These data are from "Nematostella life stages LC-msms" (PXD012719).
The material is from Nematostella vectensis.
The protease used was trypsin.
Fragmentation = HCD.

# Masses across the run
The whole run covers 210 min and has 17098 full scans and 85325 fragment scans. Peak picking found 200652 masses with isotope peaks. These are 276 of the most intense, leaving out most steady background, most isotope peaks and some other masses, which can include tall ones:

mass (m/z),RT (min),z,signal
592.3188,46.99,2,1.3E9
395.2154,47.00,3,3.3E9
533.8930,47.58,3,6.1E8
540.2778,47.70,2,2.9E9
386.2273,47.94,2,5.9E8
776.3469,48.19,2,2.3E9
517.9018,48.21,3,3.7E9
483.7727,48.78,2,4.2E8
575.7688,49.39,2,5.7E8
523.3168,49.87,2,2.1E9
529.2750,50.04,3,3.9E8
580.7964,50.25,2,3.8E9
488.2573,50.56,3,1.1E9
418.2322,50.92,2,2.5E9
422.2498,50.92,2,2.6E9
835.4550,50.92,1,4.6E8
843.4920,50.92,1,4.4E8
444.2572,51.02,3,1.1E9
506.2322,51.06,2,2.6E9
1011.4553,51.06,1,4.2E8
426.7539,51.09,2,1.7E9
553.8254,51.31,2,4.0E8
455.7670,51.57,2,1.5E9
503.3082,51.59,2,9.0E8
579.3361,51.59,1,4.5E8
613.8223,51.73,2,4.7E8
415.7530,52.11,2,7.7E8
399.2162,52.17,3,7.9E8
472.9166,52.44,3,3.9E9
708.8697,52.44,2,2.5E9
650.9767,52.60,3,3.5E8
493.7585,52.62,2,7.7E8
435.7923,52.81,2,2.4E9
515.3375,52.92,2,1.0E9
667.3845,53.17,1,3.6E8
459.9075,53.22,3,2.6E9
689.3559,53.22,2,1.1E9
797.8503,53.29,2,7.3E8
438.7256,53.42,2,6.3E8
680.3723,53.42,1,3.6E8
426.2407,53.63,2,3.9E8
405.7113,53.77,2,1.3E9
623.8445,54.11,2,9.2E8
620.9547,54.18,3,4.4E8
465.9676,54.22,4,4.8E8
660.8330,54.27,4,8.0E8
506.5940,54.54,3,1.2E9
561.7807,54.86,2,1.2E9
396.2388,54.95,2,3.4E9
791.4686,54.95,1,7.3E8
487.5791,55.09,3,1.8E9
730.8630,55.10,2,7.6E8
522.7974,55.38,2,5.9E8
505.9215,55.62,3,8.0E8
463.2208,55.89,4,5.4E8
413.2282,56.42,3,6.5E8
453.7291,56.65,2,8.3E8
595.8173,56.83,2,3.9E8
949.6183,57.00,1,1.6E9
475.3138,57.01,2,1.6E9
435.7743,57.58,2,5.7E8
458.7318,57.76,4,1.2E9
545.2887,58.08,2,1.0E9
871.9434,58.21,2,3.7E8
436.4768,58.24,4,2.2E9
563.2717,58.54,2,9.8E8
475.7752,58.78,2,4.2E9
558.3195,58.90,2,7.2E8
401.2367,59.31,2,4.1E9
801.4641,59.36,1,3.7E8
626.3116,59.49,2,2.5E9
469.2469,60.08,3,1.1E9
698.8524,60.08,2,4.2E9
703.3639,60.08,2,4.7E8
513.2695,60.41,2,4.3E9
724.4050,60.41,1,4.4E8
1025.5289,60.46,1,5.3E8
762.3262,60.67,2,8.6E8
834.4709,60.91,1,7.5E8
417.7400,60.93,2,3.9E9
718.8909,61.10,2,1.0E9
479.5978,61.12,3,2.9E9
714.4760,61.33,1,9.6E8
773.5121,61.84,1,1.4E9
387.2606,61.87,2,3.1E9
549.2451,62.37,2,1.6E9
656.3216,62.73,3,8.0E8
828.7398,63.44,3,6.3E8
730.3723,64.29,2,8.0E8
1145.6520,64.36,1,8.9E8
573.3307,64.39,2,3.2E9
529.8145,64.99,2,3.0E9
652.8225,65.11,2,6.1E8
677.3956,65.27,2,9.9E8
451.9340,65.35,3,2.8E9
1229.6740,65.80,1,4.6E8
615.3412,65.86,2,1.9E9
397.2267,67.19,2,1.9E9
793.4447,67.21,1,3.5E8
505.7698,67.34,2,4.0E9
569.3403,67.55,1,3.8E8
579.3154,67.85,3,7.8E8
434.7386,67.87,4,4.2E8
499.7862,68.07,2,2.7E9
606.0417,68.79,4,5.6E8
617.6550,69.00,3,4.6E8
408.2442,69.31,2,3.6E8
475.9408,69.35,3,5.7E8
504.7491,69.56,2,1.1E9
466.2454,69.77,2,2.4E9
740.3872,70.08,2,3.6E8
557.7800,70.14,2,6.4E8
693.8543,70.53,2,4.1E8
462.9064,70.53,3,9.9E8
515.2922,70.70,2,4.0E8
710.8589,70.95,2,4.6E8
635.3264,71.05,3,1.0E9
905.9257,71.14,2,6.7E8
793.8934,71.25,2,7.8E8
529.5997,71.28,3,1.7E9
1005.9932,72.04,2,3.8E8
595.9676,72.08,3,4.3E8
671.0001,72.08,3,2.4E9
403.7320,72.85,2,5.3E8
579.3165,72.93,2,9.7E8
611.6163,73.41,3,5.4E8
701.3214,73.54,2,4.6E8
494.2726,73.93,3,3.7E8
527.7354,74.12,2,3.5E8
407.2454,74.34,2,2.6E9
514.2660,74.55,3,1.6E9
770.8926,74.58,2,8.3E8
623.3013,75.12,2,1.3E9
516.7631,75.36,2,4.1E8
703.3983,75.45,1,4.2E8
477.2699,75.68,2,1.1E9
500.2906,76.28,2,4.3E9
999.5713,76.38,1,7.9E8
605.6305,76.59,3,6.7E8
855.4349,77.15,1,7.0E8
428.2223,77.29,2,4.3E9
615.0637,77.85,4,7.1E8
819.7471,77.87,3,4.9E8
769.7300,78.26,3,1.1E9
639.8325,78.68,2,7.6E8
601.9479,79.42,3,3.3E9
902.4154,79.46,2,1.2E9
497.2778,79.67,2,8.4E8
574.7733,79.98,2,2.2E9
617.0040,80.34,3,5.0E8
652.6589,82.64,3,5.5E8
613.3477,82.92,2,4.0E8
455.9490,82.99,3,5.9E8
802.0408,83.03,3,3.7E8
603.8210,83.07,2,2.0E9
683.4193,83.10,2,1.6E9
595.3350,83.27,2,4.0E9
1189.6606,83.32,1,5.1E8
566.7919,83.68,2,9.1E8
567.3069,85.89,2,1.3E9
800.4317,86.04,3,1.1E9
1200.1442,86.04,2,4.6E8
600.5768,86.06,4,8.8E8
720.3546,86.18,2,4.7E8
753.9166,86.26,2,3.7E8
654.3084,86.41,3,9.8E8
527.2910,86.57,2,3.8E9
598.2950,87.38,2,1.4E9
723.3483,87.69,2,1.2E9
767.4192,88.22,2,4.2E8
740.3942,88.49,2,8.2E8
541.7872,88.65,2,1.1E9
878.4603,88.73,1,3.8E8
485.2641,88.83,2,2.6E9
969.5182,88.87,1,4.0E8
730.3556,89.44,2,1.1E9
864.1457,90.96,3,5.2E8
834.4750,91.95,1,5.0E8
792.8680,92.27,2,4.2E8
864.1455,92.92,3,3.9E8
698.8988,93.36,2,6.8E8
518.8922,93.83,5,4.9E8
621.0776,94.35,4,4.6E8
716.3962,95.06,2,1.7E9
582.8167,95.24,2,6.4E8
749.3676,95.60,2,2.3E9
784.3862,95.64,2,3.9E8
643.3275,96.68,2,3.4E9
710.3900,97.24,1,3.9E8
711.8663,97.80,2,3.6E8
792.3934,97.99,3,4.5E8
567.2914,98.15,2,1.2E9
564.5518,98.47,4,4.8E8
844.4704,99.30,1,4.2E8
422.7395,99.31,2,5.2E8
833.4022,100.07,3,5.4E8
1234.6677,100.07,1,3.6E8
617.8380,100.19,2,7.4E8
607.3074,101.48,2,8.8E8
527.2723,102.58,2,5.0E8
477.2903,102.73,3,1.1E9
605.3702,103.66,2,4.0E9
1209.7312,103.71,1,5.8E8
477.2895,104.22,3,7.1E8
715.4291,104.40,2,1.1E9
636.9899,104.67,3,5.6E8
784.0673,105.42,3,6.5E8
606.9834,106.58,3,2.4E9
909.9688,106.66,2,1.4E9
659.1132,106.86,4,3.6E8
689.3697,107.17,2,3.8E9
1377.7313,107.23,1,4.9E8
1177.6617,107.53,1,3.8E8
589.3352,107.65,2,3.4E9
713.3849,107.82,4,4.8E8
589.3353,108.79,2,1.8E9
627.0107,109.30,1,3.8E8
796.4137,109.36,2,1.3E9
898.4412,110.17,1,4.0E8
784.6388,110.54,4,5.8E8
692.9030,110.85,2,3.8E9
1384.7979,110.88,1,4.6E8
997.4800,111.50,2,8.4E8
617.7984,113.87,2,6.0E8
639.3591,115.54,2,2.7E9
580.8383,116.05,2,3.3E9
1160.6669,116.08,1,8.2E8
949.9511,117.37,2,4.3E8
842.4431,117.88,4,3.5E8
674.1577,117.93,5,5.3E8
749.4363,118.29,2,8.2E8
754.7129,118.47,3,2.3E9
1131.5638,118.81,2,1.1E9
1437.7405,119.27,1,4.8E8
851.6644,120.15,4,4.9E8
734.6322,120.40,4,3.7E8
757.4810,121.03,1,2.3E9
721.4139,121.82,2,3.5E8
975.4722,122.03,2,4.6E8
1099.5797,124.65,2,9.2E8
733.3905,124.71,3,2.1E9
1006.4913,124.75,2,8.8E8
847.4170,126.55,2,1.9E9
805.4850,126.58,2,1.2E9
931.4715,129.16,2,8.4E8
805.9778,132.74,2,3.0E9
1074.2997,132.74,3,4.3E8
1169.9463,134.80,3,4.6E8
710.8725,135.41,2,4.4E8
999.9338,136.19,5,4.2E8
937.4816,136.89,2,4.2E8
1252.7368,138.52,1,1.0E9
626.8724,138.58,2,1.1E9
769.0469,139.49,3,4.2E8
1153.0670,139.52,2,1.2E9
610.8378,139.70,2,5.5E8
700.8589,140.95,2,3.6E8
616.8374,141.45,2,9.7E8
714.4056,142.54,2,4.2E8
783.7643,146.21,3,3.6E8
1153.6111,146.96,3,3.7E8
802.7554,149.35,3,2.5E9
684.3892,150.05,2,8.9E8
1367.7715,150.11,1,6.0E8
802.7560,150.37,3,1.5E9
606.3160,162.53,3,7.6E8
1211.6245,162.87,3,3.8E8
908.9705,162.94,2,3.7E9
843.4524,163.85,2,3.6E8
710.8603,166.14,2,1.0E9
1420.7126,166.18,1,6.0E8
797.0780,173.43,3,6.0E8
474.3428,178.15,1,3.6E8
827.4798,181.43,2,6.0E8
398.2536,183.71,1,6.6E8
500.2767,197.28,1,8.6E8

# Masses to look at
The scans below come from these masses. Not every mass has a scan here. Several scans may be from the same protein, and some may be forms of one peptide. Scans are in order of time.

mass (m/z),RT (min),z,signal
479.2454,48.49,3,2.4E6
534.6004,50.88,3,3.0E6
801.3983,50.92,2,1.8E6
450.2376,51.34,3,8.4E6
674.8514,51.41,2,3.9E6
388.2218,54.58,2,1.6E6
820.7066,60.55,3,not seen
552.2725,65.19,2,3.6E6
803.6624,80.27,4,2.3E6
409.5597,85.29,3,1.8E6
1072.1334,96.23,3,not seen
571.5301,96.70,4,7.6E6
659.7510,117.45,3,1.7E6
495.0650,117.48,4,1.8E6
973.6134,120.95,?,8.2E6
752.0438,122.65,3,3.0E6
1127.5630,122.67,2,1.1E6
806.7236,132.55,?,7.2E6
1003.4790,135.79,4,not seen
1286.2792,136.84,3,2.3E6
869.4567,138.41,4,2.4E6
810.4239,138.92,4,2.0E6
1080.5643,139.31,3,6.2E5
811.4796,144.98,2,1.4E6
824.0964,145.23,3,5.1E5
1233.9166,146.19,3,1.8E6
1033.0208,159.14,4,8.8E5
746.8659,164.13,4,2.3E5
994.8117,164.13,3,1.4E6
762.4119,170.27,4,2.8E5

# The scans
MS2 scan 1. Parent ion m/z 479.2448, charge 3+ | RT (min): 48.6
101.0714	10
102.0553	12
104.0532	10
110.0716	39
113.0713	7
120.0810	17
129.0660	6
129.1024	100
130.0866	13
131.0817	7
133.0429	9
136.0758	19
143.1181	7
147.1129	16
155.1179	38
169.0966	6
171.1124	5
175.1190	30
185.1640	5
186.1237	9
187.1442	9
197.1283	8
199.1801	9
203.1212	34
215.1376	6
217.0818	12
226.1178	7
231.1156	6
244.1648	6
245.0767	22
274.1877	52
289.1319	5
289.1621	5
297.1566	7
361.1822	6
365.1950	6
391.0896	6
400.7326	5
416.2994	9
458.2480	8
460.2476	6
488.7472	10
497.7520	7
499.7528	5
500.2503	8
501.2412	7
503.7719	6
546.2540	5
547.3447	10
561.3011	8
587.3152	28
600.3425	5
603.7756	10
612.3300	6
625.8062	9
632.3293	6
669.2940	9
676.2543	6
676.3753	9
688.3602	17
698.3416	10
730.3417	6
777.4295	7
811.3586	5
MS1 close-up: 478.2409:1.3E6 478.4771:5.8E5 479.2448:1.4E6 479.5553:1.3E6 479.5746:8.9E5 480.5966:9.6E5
Possible peptides:
- GKDEASATEMLKR (confidence 90%)
Matched peaks: Imm-E 102.0553, Imm-M 104.0532, b2-NH3 169.0966, y1 175.1190, b2 186.1237, y3 416.2994, y9(2+) 503.7719, y4 547.3447, y11(2+) 625.8062, y5 676.3753, y6 777.4295

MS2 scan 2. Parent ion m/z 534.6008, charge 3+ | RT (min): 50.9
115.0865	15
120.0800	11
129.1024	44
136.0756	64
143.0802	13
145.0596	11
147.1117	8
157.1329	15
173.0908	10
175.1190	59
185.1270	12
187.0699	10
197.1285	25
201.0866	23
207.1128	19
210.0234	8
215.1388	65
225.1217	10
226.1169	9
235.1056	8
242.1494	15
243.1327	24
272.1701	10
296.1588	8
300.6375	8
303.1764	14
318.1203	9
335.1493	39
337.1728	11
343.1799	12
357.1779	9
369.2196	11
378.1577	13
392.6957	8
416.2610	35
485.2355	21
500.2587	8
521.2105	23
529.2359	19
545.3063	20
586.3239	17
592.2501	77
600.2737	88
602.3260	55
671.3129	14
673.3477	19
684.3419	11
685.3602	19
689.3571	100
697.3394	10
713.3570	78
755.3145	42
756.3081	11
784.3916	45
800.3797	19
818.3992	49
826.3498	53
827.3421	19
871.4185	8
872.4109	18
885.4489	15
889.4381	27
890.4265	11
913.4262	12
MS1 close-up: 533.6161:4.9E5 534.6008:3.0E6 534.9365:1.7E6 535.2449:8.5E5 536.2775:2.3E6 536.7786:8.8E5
Possible peptides:
- QRDEALAESGELQR (confidence 99%)
Matched peaks: internal SG 145.0596, internal AL-CO 157.1329, internal EA-CO 173.0908, y1 175.1190, internal AL 185.1270, internal GE 187.0699, internal EA 201.0866, internal EL-CO 215.1388, internal EL-H2O 225.1217, internal LQ 242.1494, internal EL 243.1327, b5(2+) 300.6375, y2 303.1764, b6(2+) 357.1779, b7(2+) 392.6957, y3 416.2610, b4 529.2359, y4 545.3063, b5 600.2737, y5 602.3260, a6 685.3602, y6 689.3571, b6 713.3570, b7 784.3916, y7-H2O 800.3797, y7 818.3992, y8-H2O 871.4185, y8-NH3 872.4109, y8 889.4381, b8 913.4262

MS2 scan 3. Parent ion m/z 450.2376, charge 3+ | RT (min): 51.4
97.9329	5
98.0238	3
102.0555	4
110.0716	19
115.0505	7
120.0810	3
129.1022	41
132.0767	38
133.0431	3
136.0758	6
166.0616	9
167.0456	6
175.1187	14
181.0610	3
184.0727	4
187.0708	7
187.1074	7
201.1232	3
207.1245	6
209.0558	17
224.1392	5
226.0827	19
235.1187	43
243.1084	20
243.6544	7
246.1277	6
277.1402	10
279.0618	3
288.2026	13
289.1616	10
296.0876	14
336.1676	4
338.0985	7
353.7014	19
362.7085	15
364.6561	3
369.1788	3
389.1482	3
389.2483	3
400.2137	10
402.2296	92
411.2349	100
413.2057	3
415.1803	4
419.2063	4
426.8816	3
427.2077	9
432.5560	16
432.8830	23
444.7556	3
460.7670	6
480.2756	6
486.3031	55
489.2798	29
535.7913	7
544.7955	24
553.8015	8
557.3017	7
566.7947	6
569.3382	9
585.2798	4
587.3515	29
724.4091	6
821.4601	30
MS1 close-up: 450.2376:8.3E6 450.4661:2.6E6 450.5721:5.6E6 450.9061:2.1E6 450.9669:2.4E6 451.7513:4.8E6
Possible peptides:
- NQEGVPHTPLTR (confidence 99%)
Matched peaks: Imm-E 102.0555, Imm-H 110.0716, y1 175.1187, internal EG 187.0708, internal PH-CO 207.1245, b2-NH3 226.0827, internal PH 235.1187, b2 243.1084, y4(2+) 243.6544, internal PHT 336.1676, y6-H2O(2+) 353.7014, y6(2+) 362.7085, y3 389.2483, y7-H2O(2+) 402.2296, y7(2+) 411.2349, y8(2+) 460.7670, y9-H2O(2+) 480.2756, y4 486.3031, y9(2+) 489.2798, y10-H2O(2+) 544.7955, y10(2+) 553.8015, y5-H2O 569.3382, y5 587.3515, y6 724.4091, y7 821.4601

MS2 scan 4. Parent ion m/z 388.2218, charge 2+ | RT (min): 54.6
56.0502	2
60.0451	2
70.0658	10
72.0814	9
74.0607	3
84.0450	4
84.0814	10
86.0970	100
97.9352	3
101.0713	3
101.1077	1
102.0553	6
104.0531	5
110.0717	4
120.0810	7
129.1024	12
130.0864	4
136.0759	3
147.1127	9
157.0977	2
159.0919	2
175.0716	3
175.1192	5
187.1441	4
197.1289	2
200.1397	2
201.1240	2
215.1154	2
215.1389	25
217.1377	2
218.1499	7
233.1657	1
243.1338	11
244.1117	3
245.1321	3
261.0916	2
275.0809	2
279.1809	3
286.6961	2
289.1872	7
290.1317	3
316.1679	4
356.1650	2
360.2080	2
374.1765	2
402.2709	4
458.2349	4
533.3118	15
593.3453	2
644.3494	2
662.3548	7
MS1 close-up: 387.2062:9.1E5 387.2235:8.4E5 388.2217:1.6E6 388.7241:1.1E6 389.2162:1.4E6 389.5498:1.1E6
Possible peptides:
- LEMLAAK (confidence 99%)
Matched peaks: Imm-E-H2O 84.0450, Imm-K-NH3 84.0814, Imm-L/I 86.0970, Imm-K 101.1077, Imm-E 102.0553, Imm-M 104.0531, y1-H2O 129.1024, y1-NH3 130.0864, y1 147.1127, y2-H2O 200.1397, y2-NH3 201.1240, a2 215.1389, internal ML-CO 217.1377, y2 218.1499, b2 243.1338, internal ML 245.1321, internal EM 261.0916, y3 289.1872, internal MLA 316.1679, b3-H2O 356.1650, b3 374.1765, y4 402.2709, y5 533.3118, y6-H2O 644.3494, y6 662.3548

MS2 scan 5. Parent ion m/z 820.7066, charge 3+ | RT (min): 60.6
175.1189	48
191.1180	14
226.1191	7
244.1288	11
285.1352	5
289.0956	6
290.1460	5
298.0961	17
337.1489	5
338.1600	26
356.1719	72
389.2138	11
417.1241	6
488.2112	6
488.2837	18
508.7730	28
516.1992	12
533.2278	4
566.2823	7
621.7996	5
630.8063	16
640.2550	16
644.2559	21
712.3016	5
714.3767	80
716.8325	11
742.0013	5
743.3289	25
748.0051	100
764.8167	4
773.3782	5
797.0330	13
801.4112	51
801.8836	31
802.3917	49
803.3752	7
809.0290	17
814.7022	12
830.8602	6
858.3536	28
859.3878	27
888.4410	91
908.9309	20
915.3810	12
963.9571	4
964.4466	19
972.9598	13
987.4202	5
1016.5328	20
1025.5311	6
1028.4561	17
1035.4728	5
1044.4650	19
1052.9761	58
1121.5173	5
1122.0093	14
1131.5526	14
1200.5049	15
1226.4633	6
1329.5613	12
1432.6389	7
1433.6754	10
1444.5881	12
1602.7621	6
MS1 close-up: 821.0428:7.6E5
Possible peptides:
- AFHC(cam)QVDGLGDEDKSSPEVVDR (confidence 99%)
Matched peaks: y1 175.1189, a2 191.1180, internal DK 244.1288, internal FH 285.1352, internal C(cam)Q 289.0956, y2 290.1460, internal HC(cam) 298.0961, b3-H2O 338.1600, b3 356.1719, y3 389.2138, internal GDED 417.1241, y4 488.2837, y9(2+) 508.7730, b4 516.1992, y10(2+) 566.2823, y11-H2O(2+) 621.7996, y11(2+) 630.8063, b5 644.2559, y6 714.3767, y13(2+) 716.8325, b6 743.3289, y20(3+) 748.0051, y14(2+) 773.3782, y21(3+) 797.0330, y7 801.4112, y15(2+) 801.8836, y15(2+) iso1 802.3917, prec-H2O(3+) 814.7022, b7 858.3536, y16(2+) 859.3878, y8 888.4410, y17(2+) 908.9309, b8 915.3810, y18-H2O(2+) 963.9571, y18-NH3(2+) 964.4466, y18(2+) 972.9598, y9 1016.5328, b9 1028.4561, y19-NH3(2+) 1044.4650, y19(2+) 1052.9761, y20(2+) 1121.5173, y20(2+) iso1 1122.0093, y10 1131.5526, b11 1200.5049, b12 1329.5613, y13 1432.6389, b13 1444.5881, y15 1602.7621

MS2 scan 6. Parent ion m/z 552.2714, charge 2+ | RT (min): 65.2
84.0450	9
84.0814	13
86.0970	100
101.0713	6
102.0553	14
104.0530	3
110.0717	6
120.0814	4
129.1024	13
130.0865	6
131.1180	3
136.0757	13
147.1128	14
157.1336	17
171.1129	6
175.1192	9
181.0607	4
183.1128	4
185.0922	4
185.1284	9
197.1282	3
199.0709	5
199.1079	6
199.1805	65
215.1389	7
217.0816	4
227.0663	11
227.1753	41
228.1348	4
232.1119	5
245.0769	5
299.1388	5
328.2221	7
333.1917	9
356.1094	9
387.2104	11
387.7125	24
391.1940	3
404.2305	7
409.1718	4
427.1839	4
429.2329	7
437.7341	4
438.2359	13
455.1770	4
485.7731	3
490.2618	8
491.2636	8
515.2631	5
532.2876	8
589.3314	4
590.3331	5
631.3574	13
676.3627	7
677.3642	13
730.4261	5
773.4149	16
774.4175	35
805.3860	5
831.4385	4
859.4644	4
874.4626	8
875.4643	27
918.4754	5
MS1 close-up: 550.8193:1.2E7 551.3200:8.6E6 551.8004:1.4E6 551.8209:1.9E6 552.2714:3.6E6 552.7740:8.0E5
Possible peptides:
- EDEVVQAWK (confidence 99%)
Matched peaks: Imm-E-H2O 84.0450, Imm-K-NH3 84.0814, Imm-Q 101.0713, a1 102.0553, y1-H2O 129.1024, y1-NH3 130.0865, y1 147.1128, a2 217.0816, b2-H2O 227.0663, b2 245.0769, y2 333.1917, b3-H2O 356.1094, y3 404.2305, b4-H2O 455.1770, y4-NH3 515.2631, y4 532.2876, y5 631.3574, y6 730.4261, y7 859.4644
Probably co-isolated: LITPSVVSER, charge 2, m/z 550.82; its peaks: y1 175.1192, b2 227.1753, b3 328.2221, y3 391.1940, y4 490.2618, y5 589.3314, y6 676.3627, y7 773.4149, y8 874.4626

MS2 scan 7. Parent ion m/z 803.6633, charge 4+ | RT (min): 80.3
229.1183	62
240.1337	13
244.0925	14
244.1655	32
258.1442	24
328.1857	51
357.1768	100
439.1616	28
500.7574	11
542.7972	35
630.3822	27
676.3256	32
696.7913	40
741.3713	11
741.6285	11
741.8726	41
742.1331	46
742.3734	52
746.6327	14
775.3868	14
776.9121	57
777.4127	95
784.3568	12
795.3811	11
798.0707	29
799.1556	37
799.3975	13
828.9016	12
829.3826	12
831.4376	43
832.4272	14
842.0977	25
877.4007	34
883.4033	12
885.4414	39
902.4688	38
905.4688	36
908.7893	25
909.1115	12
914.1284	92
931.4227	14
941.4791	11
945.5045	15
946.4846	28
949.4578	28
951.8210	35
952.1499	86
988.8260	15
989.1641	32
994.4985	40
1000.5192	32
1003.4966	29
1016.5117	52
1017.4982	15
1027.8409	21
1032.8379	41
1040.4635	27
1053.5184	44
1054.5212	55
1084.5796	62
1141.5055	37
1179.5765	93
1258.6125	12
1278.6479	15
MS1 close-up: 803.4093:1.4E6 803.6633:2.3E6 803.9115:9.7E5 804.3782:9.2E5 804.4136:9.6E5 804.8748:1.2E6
Possible peptides:
- LDQISESGRDLADEKPENKPEIDELLQK via the M+2 peak (confidence 90%)
Matched peaks: b2 229.1183, y2-NH3 258.1442, b3 357.1768, y9(2+) 542.7972, y5 630.3822, y13(2+) 776.9121, y13(2+) iso1 777.4127, y22(3+) 842.0977, y15(2+) 905.4688, y24(3+) 914.1284, y25(3+) 951.8210, y25(3+) iso1 952.1499, y26(3+) 994.4985, y27(3+) 1032.8379, b19-H2O(2+) 1054.5212, y9 1084.5796

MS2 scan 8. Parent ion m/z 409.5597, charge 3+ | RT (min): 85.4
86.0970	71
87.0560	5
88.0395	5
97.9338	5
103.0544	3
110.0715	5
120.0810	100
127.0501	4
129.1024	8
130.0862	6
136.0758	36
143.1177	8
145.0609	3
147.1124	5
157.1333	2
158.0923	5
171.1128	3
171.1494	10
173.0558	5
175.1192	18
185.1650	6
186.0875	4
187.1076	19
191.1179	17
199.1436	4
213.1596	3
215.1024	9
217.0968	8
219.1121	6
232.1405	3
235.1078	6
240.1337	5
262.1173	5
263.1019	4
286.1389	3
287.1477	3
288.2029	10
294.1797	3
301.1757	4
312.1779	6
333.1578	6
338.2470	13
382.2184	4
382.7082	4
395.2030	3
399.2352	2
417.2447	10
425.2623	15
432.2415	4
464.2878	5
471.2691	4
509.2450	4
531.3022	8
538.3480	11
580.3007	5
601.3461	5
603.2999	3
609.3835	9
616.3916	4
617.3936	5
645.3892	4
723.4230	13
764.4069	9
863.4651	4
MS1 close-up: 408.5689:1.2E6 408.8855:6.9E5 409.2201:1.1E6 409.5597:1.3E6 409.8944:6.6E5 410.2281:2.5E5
Possible peptides:
- DGLAFNAIIHR (confidence 99%)
Matched peaks: Imm-L/I 86.0970, Imm-N 87.0560, a1 88.0395, Imm-H 110.0715, Imm-F 120.0810, internal GL-CO 143.1177, a2 145.0609, y1-NH3 158.0923, internal GL 171.1128, b2 173.0558, y1 175.1192, internal NA 186.0875, internal AF-CO 191.1179, internal AF 219.1121, internal FN 262.1173, b3 286.1389, y2 312.1779, internal AFN 333.1578, y3 425.2623, y8(2+) 471.2691, y4 538.3480, y5 609.3835, y6 723.4230

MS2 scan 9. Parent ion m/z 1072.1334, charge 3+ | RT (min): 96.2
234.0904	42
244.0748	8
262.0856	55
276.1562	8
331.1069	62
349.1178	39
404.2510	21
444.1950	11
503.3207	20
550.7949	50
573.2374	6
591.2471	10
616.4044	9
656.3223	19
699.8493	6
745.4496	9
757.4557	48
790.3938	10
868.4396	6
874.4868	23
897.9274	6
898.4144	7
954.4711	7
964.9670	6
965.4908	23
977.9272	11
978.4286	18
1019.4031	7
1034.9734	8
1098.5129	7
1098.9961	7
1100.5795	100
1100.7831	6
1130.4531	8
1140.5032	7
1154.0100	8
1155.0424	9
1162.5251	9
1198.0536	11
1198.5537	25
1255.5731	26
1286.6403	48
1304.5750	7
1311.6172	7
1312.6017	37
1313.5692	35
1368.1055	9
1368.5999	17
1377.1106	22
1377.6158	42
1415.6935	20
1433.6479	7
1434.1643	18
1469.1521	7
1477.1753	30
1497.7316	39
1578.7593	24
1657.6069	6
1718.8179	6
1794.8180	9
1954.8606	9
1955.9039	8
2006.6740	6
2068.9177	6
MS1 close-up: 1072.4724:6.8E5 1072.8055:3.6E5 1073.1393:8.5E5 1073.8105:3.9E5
Possible peptides:
- C(cam)TSLENDAQQLC(cam)SEYEGEPEEEIVKEK (confidence 90%)
Matched peaks: a2 234.0904, b2-H2O 244.0748, b2 262.0856, y2 276.1562, b3-H2O 331.1069, b3 349.1178, y3 404.2510, b4-H2O 444.1950, y4 503.3207, y9(2+) 550.7949, b5-H2O 573.2374, b5 591.2471, y5 616.4044, y12-NH3(2+) 699.8493, y6 745.4496, y7 874.4868, y15(2+) 897.9274, y16(2+) 977.9272, y16(2+) iso1 978.4286, b9 1019.4031, y18(2+) 1098.5129, y9 1100.5795, b10-NH3 1130.4531, y19-NH3(2+) 1154.0100, y19(2+) 1162.5251, y20(2+) 1198.0536, y20(2+) iso1 1198.5537, y21(2+) 1255.5731, y11 1286.6403, y22(2+) 1312.6017, y23-H2O(2+) 1368.1055, y23-NH3(2+) 1368.5999, y23(2+) 1377.1106, y23(2+) iso1 1377.6158, y12 1415.6935, y24(2+) 1433.6479, y25(2+) 1477.1753, y13 1578.7593, y15 1794.8180, y16 1954.8606

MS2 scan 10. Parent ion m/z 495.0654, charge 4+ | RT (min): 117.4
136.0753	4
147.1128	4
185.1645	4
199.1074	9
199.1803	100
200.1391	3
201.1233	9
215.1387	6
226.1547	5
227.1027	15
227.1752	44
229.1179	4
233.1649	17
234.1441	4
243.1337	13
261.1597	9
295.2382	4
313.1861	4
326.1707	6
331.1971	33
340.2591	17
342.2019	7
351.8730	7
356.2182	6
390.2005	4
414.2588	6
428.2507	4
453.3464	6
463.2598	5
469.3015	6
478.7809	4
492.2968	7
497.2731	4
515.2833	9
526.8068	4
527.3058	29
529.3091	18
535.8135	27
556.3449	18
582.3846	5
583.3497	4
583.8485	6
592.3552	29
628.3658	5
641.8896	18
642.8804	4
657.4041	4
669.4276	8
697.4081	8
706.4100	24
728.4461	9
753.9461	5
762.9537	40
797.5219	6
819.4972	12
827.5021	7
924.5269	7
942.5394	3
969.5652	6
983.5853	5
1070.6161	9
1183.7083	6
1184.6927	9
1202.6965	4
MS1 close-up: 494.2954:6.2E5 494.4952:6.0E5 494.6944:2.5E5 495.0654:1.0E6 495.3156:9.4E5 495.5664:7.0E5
Possible peptides:
- LILLLEVLSGEKLPKPSK (confidence 99%)
Matched peaks: y1 147.1128, a2 199.1803, internal LS 201.1233, internal LE-CO 215.1387, internal PK 226.1547, b2 227.1752, internal EV 229.1179, y2 234.1441, internal LE 243.1337, y3-H2O 313.1861, y3 331.1971, b3 340.2591, internal LEV 342.2019, internal LLE 356.2182, internal GEKL 428.2507, b4 453.3464, internal LLLE 469.3015, y9(2+) 492.2968, y10-H2O(2+) 526.8068, y10(2+) 535.8135, y5 556.3449, y11-H2O(2+) 583.3497, y11(2+) 592.3552, y12(2+) 641.8896, y6 669.4276, y13-H2O(2+) 697.4081, y13(2+) 706.4100, y14-H2O(2+) 753.9461, y14(2+) 762.9537, y7 797.5219, y15(2+) 819.4972, y9 983.5853, y10 1070.6161, y11 1183.7083

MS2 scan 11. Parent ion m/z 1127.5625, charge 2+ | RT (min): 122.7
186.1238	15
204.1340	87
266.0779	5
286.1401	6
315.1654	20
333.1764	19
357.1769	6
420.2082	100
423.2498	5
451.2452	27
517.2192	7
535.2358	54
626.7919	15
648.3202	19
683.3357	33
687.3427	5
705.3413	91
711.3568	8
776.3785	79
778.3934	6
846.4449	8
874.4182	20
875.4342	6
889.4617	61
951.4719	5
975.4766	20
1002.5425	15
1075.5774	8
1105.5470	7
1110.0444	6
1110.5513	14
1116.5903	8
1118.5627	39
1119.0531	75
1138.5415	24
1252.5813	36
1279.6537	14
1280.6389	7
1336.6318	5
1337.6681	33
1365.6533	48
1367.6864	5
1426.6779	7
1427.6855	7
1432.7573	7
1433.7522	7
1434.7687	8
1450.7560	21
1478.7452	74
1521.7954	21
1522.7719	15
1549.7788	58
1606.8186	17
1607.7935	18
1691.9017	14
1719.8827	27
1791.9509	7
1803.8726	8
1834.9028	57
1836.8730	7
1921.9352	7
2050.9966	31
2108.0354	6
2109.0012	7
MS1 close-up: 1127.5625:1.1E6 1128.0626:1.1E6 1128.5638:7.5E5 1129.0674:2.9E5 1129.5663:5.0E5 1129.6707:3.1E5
Possible peptides:
- RFFPYYTYNILAGLDSEGK (confidence 99%)
Matched peaks: y2-H2O 186.1238, y2 204.1340, internal GLD 286.1401, y3-H2O 315.1654, y3 333.1764, internal AGLD 357.1769, y4 420.2082, a3 423.2498, b3 451.2452, y5-H2O 517.2192, y5 535.2358, b9(2+) 626.7919, y6 648.3202, b10(2+) 683.3357, y7 705.3413, b5 711.3568, y8 776.3785, b6 874.4182, y9 889.4617, b7 975.4766, y10 1002.5425, y11 1116.5903, prec-H2O(2+) 1118.5627, prec-NH3(2+) 1119.0531, b8 1138.5415, b9 1252.5813, y12 1279.6537, a10 1337.6681, b10 1365.6533, a11 1450.7560, b11 1478.7452, a12 1521.7954, b12 1549.7788, b13 1606.8186, a14 1691.9017, b14 1719.8827, y16 1803.8726, b15 1834.9028, b16 1921.9352, b17 2050.9966, b18 2108.0354

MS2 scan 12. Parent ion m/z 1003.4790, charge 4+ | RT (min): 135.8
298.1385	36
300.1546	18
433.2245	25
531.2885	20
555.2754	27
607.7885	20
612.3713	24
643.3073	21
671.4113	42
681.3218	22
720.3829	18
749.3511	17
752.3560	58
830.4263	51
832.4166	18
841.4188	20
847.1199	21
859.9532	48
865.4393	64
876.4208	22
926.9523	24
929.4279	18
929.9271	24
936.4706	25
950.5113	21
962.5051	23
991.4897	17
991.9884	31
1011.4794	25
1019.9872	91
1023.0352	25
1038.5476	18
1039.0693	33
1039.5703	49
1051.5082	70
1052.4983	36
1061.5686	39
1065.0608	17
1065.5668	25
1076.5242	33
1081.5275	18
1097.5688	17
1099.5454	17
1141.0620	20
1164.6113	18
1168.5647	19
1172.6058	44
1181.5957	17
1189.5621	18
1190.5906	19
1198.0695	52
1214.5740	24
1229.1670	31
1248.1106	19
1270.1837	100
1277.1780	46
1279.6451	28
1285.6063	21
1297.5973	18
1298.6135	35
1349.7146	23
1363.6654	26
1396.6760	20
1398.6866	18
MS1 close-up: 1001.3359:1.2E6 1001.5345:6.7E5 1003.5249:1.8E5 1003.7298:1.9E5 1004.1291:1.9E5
Possible peptides:
- HETLEAAIADYAETVNELGETANGLVESNHPESEQIK via the M+2 peak (confidence 95%)
Matched peaks: internal IAD 300.1546, b8(2+) 433.2245, b11(2+) 607.7885, b12(2+) 643.3073, b6 681.3218, b14-H2O(2+) 749.3511, b7 752.3560, y7 830.4263, b8 865.4393, y16(2+) 876.4208, y17(2+) 926.9523, b17(2+) 929.4279, b17(2+) iso1 929.9271, b9 936.4706, y18(2+) 991.4897, y18(2+) iso1 991.9884, y19-NH3(2+) 1011.4794, y19(2+) 1019.9872, b10 1051.5082, y20(2+) 1076.5242, y9 1081.5275, y21(2+) 1141.0620, y10 1168.5647, y22-NH3(2+) 1189.5621, y22(2+) 1198.0695, b11 1214.5740, b12 1285.6063, y11 1297.5973, b25-NH3(2+) 1298.6135, y12 1396.6760

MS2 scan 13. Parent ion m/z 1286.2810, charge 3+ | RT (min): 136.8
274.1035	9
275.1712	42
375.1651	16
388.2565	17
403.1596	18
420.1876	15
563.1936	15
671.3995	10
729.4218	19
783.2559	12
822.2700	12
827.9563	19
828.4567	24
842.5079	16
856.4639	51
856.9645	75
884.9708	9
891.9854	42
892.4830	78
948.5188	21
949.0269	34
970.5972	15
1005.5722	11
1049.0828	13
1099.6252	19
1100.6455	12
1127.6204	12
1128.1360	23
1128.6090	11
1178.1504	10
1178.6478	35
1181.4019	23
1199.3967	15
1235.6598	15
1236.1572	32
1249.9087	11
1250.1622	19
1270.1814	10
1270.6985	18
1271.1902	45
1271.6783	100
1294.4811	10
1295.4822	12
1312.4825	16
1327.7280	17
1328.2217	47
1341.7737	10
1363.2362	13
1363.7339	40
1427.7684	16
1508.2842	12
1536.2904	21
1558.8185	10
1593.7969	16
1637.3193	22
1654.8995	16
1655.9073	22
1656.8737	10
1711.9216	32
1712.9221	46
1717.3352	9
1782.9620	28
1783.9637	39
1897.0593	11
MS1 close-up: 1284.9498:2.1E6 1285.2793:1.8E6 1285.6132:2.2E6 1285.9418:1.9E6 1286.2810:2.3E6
Possible peptides:
- DYFVQ(deam)STDYGHDLNTAMILLTKHEAVEREMTAR via the M+1 peak (confidence 25%)
- DYFVQSTDYGHDLNTAMILLTKHEAVEREMTAR via the M+2 peak (confidence 20%)
- DYFVQSTDYGHDLN(deam)TAMILLTKHEAVEREMTAR via the M+1 peak (confidence 10%)
Matched peaks (best match): y15(2+) 892.4830, y16(2+) 949.0269, y22(2+) 1271.6783, y15 1783.9637, y16 1897.0593

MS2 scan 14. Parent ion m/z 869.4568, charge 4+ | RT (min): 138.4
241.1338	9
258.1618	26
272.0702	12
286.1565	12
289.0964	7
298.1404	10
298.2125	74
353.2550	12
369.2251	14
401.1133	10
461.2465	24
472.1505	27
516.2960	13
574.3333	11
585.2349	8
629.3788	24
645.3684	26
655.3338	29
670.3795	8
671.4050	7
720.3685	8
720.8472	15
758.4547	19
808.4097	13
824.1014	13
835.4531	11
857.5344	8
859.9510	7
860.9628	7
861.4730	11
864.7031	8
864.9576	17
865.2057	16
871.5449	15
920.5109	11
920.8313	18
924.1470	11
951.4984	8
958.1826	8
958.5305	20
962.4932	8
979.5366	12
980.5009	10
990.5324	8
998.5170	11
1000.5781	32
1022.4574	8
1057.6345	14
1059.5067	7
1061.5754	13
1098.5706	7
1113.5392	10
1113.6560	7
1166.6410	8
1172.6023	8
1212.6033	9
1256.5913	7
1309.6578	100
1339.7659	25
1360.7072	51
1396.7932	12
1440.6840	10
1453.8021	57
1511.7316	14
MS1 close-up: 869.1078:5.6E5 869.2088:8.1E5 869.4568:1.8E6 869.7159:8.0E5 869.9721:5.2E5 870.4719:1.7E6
Possible peptides:
- QC(cam)EALLGQQDLFLSKEEVGATVEAVQELIKK via the M+1 peak (confidence 30%)
- Q(deam)C(cam)EALLGQQDLFLSKEEVGATVEAVQELIKK (confidence 10%)
- QC(cam)EALLGQ(deam)QDLFLSKEEVGATVEAVQELIKK (confidence 10%)
- QC(cam)EALLGQQ(deam)DLFLSKEEVGATVEAVQELIKK (confidence 10%)
Matched peaks (best match): b2-NH3 272.0702, b2 289.0964, b3-NH3 401.1133, b4-NH3 472.1505, b5-NH3 585.2349, y11(2+) 629.3788, y7 857.5344, prec-H2O(4+) 864.7031, prec-NH3(4+) 864.9576, prec-NH3(4+) iso1 865.2057, y25(3+) 920.5109, y26(3+) 958.1826, y18(2+) 979.5366, y9 1057.6345, b11 1256.5913

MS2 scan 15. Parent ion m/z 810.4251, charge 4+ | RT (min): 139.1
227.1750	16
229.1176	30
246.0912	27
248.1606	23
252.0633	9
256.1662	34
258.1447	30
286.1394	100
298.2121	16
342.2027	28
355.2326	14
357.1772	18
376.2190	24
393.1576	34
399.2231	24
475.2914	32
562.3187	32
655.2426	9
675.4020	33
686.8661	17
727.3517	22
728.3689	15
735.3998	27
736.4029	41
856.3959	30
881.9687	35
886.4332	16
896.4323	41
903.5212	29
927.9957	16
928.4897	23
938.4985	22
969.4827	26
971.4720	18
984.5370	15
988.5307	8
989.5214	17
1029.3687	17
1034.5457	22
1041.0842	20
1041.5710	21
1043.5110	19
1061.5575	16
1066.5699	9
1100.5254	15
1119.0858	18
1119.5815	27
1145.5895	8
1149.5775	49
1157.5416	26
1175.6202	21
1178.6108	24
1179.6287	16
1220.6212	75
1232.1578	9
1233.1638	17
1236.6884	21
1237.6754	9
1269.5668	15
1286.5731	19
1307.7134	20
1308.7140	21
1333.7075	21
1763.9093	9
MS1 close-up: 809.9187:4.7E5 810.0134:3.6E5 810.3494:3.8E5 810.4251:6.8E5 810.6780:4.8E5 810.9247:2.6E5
Possible peptides:
- IIQLGEREFANTLLGVQQQMLEFNQYR (confidence 90%)
Matched peaks: b2 227.1750, b3 355.2326, b12(2+) 686.8661, y5 727.3517, y6 856.3959, y7 969.4827, b19-NH3(2+) 1061.5575, y8 1100.5254

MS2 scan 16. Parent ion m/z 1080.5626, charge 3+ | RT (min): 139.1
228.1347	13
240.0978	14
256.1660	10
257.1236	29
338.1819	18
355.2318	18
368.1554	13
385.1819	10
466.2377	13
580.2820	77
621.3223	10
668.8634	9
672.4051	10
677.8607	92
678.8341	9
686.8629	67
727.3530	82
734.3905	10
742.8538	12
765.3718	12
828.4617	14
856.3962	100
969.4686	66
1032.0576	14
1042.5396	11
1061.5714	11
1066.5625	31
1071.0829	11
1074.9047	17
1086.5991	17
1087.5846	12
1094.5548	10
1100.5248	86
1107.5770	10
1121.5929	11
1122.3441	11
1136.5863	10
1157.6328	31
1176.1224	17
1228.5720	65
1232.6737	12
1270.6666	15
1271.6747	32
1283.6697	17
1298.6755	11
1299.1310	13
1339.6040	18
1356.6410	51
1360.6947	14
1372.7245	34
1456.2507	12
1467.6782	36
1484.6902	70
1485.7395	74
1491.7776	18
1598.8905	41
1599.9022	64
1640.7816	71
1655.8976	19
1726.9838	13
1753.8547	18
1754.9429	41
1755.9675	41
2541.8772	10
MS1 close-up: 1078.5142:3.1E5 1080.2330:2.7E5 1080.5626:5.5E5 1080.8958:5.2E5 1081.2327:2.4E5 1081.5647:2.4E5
Possible peptides:
- IIQLGEREFANTLLGVQQQMLEFNQYR via the M+1 peak (confidence 99%)
Matched peaks: internal VQ 228.1347, internal QQ 257.1236, y2 338.1819, b3 355.2318, internal QQQ 385.1819, y3 466.2377, y4 580.2820, b12-H2O(2+) 677.8607, y10(2+) 678.8341, b12(2+) 686.8629, y5 727.3530, b13-H2O(2+) 734.3905, y11(2+) 742.8538, b15(2+) 828.4617, y6 856.3962, y7 969.4686, y26(3+) 1042.5396, b19-NH3(2+) 1061.5714, b9 1086.5991, y8 1100.5248, b10 1157.6328, y9 1228.5720, b11 1271.6747, y10-NH3 1339.6040, y10 1356.6410, b12 1372.7245, y11-NH3 1467.6782, y11 1484.6902, b14 1598.8905, b14 iso1 1599.9022, y13 1640.7816, b15 1655.8976, y14 1753.8547

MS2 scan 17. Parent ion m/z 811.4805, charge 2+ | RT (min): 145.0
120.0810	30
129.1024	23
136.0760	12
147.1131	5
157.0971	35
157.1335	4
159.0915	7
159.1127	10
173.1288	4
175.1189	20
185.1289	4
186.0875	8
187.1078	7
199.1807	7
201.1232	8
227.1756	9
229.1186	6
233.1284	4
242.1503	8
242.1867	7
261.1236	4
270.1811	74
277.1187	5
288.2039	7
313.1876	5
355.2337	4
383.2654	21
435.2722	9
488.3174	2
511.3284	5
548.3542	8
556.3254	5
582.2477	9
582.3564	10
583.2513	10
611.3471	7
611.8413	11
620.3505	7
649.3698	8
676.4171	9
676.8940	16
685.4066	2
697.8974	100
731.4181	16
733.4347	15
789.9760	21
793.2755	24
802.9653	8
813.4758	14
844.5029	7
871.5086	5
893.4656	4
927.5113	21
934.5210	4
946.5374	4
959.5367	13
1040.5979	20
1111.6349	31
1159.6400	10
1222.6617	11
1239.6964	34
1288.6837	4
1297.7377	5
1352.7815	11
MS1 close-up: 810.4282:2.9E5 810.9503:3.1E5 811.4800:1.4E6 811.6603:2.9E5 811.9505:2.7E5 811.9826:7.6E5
Possible peptides:
- (carb)-LLIQALNHQLFIR (confidence 85%)
Matched peaks: Imm-F 120.0810, a1 129.1024, b1 157.0971, internal AL-CO 157.1335, y1 175.1189, internal AL 185.1289, internal LI-CO 199.1807, internal LI 227.1756, internal IQ 242.1503, a2 242.1867, b2 270.1811, y2 288.2039, internal IQA 313.1876, internal LIQ 355.2337, b3 383.2654, y3 435.2722, b4 511.3284, y4 548.3542, y9(2+) 556.3254, b5 582.3564, y10-NH3(2+) 611.8413, y10(2+) 620.3505, y5 676.4171, y11(2+) 676.8940, y12(2+) 733.4347, prec-NH3(2+) 802.9653, y6 813.4758, y7 927.5113, b8 946.5374, y8 1040.5979, y9 1111.6349, y10-NH3 1222.6617, y10 1239.6964, y11 1352.7815

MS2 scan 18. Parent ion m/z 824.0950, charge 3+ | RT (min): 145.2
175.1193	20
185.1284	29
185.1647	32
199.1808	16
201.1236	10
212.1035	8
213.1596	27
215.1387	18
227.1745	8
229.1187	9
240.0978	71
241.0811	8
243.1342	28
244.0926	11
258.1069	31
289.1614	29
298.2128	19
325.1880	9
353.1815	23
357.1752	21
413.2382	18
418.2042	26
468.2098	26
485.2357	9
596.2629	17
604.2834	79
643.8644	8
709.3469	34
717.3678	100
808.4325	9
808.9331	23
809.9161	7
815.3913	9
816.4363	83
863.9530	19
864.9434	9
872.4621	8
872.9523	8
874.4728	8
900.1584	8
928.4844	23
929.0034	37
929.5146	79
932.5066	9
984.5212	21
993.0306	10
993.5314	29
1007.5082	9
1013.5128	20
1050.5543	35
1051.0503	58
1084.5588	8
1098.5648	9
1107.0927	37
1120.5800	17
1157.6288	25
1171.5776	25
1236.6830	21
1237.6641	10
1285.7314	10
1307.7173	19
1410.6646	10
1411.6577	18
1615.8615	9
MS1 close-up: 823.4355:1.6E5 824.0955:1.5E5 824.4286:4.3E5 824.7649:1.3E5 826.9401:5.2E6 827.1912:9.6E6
Possible peptides:
- EQLDQLQSGWKDLLVLWENR (confidence 99%)
Matched peaks: y1 175.1193, internal LV-CO 185.1647, internal LL-CO 199.1808, internal LD-CO 201.1236, internal LV 213.1596, internal LL 227.1745, internal LD 229.1187, b2-H2O 240.0978, b2-NH3 241.0811, internal DQ 244.0926, b2 258.1069, y2 289.1614, b3-H2O 353.1815, internal QLD 357.1752, y3 418.2042, b4-H2O 468.2098, internal QLDQ 485.2357, b5-H2O 596.2629, y4 604.2834, b6-H2O 709.3469, y5 717.3678, y13(2+) 808.4325, y6 816.4363, y14-NH3(2+) 863.9530, y14(2+) 872.4621, y15(2+) 929.0034, y7 929.5146, y16-NH3(2+) 984.5212, y16(2+) 993.0306, y17(2+) 1050.5543, y17(2+) iso1 1051.0503, y18-NH3(2+) 1098.5648, y18(2+) 1107.0927, y9 1157.6288, y10 1285.7314, b12-H2O 1410.6646, b12-NH3 1411.6577, y13 1615.8615

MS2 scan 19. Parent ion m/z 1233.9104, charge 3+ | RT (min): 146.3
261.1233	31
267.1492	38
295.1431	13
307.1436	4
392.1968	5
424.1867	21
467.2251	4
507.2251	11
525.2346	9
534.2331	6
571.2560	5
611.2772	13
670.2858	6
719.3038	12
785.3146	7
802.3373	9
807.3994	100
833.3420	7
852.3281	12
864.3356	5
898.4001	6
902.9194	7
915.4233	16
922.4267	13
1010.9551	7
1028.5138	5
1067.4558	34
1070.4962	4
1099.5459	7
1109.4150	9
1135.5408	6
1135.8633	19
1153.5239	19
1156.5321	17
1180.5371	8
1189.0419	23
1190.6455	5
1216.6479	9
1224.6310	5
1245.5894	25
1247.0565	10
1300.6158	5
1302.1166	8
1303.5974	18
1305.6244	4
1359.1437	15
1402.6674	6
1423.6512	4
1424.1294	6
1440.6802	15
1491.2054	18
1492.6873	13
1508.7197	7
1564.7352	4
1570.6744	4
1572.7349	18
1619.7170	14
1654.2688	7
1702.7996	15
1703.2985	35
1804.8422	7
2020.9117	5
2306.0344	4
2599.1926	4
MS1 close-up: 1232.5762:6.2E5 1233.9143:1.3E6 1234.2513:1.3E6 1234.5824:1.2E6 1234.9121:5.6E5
Possible peptides:
- FFPYYTYNILAGLDSEGKGC(cam)VFSFDPVGSYER via the M+1 peak (confidence 99%)
Matched peaks: internal PY 261.1233, a2 267.1492, b2 295.1431, b3 392.1968, internal PYY 424.1867, y3 467.2251, internal PYYT 525.2346, internal FPYY 571.2560, y5 611.2772, internal PYYTYN 802.3373, y7 807.3994, y16(2+) 902.9194, y8 922.4267, y18(2+) 1010.9551, y21(2+) 1153.5239, y10 1156.5321, y22-NH3(2+) 1180.5371, y22(2+) 1189.0419, y23(2+) 1245.5894, y24(2+) 1302.1166, y11 1303.5974, b10-NH3 1305.6244, y25(2+) 1359.1437, y12 1402.6674, y26(2+) 1440.6802, y27(2+) 1491.2054, b28-NH3(2+) 1564.7352, y28(2+) 1572.7349, y14 1619.7170, y29(2+) 1654.2688, y30(2+) 1702.7996, y30(2+) iso1 1703.2985, y16 1804.8422, y18 2020.9117, y21 2306.0344

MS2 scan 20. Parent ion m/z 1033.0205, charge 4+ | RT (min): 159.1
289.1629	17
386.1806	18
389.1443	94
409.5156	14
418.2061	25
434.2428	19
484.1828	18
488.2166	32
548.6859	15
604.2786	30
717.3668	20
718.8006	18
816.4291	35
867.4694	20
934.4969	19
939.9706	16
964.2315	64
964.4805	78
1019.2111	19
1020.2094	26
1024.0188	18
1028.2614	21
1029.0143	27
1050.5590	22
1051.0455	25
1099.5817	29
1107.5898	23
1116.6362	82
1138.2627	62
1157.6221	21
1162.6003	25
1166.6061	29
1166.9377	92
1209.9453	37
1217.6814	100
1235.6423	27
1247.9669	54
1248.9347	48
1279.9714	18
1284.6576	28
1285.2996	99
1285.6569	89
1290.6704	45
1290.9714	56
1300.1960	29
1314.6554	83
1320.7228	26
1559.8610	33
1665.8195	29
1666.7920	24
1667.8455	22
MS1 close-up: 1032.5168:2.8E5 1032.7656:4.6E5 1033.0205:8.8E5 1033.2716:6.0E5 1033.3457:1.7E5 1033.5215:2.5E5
Possible peptides:
- WAQDESDLQQQSLKEQLDQLQSGWKDLLVLWENR via the M+2 peak (confidence 85%)
Matched peaks: y2 289.1629, b3 386.1806, y3 418.2061, b4-NH3 484.1828, y4 604.2786, y5 717.3668, y6 816.4291, prec-NH3(4+) 1028.2614, y17(2+) 1050.5590, y9 1157.6221, y19-NH3(2+) 1162.6003, y29(3+) 1166.6061, y29(3+) iso1 1166.9377, y20(2+) 1235.6423, y31(3+) 1247.9669, y32(3+) 1290.6704

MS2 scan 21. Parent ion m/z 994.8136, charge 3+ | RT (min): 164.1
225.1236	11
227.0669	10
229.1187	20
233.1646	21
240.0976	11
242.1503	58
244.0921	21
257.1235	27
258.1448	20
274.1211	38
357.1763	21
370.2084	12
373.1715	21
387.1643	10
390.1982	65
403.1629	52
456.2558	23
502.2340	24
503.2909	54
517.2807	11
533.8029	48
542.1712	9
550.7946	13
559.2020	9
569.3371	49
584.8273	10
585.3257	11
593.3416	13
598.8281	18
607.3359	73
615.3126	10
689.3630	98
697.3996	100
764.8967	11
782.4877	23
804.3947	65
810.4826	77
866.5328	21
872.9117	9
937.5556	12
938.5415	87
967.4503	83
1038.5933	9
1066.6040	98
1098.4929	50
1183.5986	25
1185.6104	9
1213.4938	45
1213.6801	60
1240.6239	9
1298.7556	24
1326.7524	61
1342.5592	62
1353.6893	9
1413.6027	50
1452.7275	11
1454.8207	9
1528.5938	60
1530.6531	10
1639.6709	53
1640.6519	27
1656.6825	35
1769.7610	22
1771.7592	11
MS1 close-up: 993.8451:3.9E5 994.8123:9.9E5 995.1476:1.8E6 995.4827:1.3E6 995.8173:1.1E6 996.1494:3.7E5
Possible peptides:
- LRDALQLQQFIQDAEDMYDWLNEK (confidence 99%)
Matched peaks: internal LQ 242.1503, internal QD 244.0921, internal QQ 257.1235, y2-H2O 258.1448, internal IQD 357.1763, internal QLQ 370.2084, y3-NH3 373.1715, y3 390.1982, b4 456.2558, internal LQQF 517.2807, b9(2+) 533.8029, b5 569.3371, b10-NH3(2+) 598.8281, b10(2+) 607.3359, y5 689.3630, b6 697.3996, a7 782.4877, y6 804.3947, b7 810.4826, b8 938.5415, y7 967.4503, b9 1066.6040, y8 1098.4929, b10 1213.6801, a11 1298.7556, b11 1326.7524, y10 1342.5592, y11 1413.6027, b12 1454.8207, y13-NH3 1639.6709, y13 1656.6825, y14 1769.7610

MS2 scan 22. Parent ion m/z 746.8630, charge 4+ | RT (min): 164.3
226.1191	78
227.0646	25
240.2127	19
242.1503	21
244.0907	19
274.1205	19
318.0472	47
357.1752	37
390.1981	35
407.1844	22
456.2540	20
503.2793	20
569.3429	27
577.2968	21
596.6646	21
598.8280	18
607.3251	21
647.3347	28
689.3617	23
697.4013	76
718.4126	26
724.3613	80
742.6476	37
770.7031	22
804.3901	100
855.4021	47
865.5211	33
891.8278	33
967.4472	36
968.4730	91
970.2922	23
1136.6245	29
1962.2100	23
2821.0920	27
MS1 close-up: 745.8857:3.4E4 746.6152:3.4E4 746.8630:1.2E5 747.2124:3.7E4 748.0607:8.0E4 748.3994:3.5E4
Possible peptides:
- LRDALQLQQFIQDAEDMYDWLNEK via the M+2 peak (confidence 85%)
Matched peaks: internal IQD 357.1752, y3 390.1981, b4 456.2540, y4 503.2793, b5 569.3429, b10-NH3(2+) 598.8280, y5 689.3617, b6 697.4013, y6 804.3901, y7 967.4472

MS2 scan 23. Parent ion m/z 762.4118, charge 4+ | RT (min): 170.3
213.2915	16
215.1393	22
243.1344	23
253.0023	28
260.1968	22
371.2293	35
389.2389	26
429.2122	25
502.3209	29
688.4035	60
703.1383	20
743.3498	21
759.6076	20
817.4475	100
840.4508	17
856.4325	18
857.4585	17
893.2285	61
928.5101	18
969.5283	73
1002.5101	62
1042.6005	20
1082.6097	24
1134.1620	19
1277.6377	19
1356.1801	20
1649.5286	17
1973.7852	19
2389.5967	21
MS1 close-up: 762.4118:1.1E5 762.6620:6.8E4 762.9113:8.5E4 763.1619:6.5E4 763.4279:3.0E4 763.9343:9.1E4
Possible peptides:
- IKENEELIIDYEKLASDLLEWIEIK (confidence 90%)
Matched peaks: internal EL-CO 215.1393, internal EL 243.1344, y2 260.1968, b3 371.2293, y3 389.2389, internal LEW 429.2122, y4 502.3209, y5 688.4035, b6 743.3498, y6 817.4475, b7 856.4325, b14-NH3(2+) 857.4585, b8 969.5283, b17(2+) 1002.5101, b9 1082.6097

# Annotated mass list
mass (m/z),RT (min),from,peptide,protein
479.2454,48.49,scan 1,GKDEASATEMLKR,Spectrin beta chain (A7S1C0)
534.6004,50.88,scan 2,QRDEALAESGELQR,Spectrin beta chain (A7S1C0)
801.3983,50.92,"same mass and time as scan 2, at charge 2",QRDEALAESGELQR,Spectrin beta chain (A7S1C0)
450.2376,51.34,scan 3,NQEGVPHTPLTR,Proteasome subunit beta (A7SNR2)
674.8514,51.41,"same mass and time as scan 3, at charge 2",NQEGVPHTPLTR,Proteasome subunit beta (A7SNR2)
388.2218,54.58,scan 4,LEMLAAK,Spectrin beta chain (A7S1C0)
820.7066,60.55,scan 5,AFHC(cam)QVDGLGDEDKSSPEVVDR,Spectrin beta chain (A7S1C0)
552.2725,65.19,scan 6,EDEVVQAWK,Spectrin beta chain (A7S1C0)
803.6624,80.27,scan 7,LDQISESGRDLADEKPENKPEIDELLQK via the M+2 peak,Spectrin beta chain (A7S1C0)
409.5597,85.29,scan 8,DGLAFNAIIHR,Spectrin beta chain (A7S1C0)
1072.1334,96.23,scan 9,C(cam)TSLENDAQQLC(cam)SEYEGEPEEEIVKEK,Spectrin beta chain (A7S1C0)
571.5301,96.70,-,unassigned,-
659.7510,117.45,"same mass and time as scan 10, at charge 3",LILLLEVLSGEKLPKPSK,Spectrin beta chain (A7S1C0)
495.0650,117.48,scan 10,LILLLEVLSGEKLPKPSK,Spectrin beta chain (A7S1C0)
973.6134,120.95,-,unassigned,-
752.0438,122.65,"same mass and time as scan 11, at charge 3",RFFPYYTYNILAGLDSEGK,Proteasome subunit beta (A7SNR2)
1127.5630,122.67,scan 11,RFFPYYTYNILAGLDSEGK,Proteasome subunit beta (A7SNR2)
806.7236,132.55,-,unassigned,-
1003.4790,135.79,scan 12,HETLEAAIADYAETVNELGETANGLVESNHPESEQIK via the M+2 peak,Spectrin beta chain (A7S1C0)
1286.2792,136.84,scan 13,DYFVQ(deam)STDYGHDLNTAMILLTKHEAVEREMTAR via the M+1 peak (only a guess),"Spectrin beta chain (A7S1C0), if the peptide is right"
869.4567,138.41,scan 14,QC(cam)EALLGQQDLFLSKEEVGATVEAVQELIKK via the M+1 peak (only a guess),"Spectrin beta chain (A7S1C0), if the peptide is right"
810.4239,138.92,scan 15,IIQLGEREFANTLLGVQQQMLEFNQYR,Spectrin beta chain (A7S1C0)
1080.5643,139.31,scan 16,IIQLGEREFANTLLGVQQQMLEFNQYR via the M+1 peak,Spectrin beta chain (A7S1C0)
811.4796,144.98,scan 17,(carb)-LLIQALNHQLFIR,Spectrin beta chain (A7S1C0)
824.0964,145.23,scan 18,EQLDQLQSGWKDLLVLWENR,Spectrin beta chain (A7S1C0)
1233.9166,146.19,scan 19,FFPYYTYNILAGLDSEGKGC(cam)VFSFDPVGSYER via the M+1 peak,Proteasome subunit beta (A7SNR2)
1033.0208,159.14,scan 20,WAQDESDLQQQSLKEQLDQLQSGWKDLLVLWENR via the M+2 peak,Spectrin beta chain (A7S1C0)
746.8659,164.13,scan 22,LRDALQLQQFIQDAEDMYDWLNEK via the M+2 peak,Spectrin beta chain (A7S1C0)
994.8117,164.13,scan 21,LRDALQLQQFIQDAEDMYDWLNEK,Spectrin beta chain (A7S1C0)
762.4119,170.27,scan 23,IKENEELIIDYEKLASDLLEWIEIK,Spectrin beta chain (A7S1C0)

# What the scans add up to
- Scans 1, 2, 4, 5, 6, 7, 8, 9, 10, 12, 15, 16, 17, 18, 20, 21, 22 and 23: 16 peptides of Spectrin beta chain (NEMVEDRAFT_v1g165235, A7S1C0). These scans cover residues 58-75, 173-183, 266-317, 389-395, 775-796, 990-1016, 1033-1046, 1108-1141, 1144-1156, 1251-1274, 1310-1337, 1601-1650 and 1866-1874 of its 2297 residues. Scans 13 and 14 may belong here too.
- Scans 3, 11 and 19: 3 peptides of Proteasome subunit beta (NEMVEDRAFT_v1g191787, A7SNR2). These scans cover residues 116-148 and 173-184 of its 229 residues.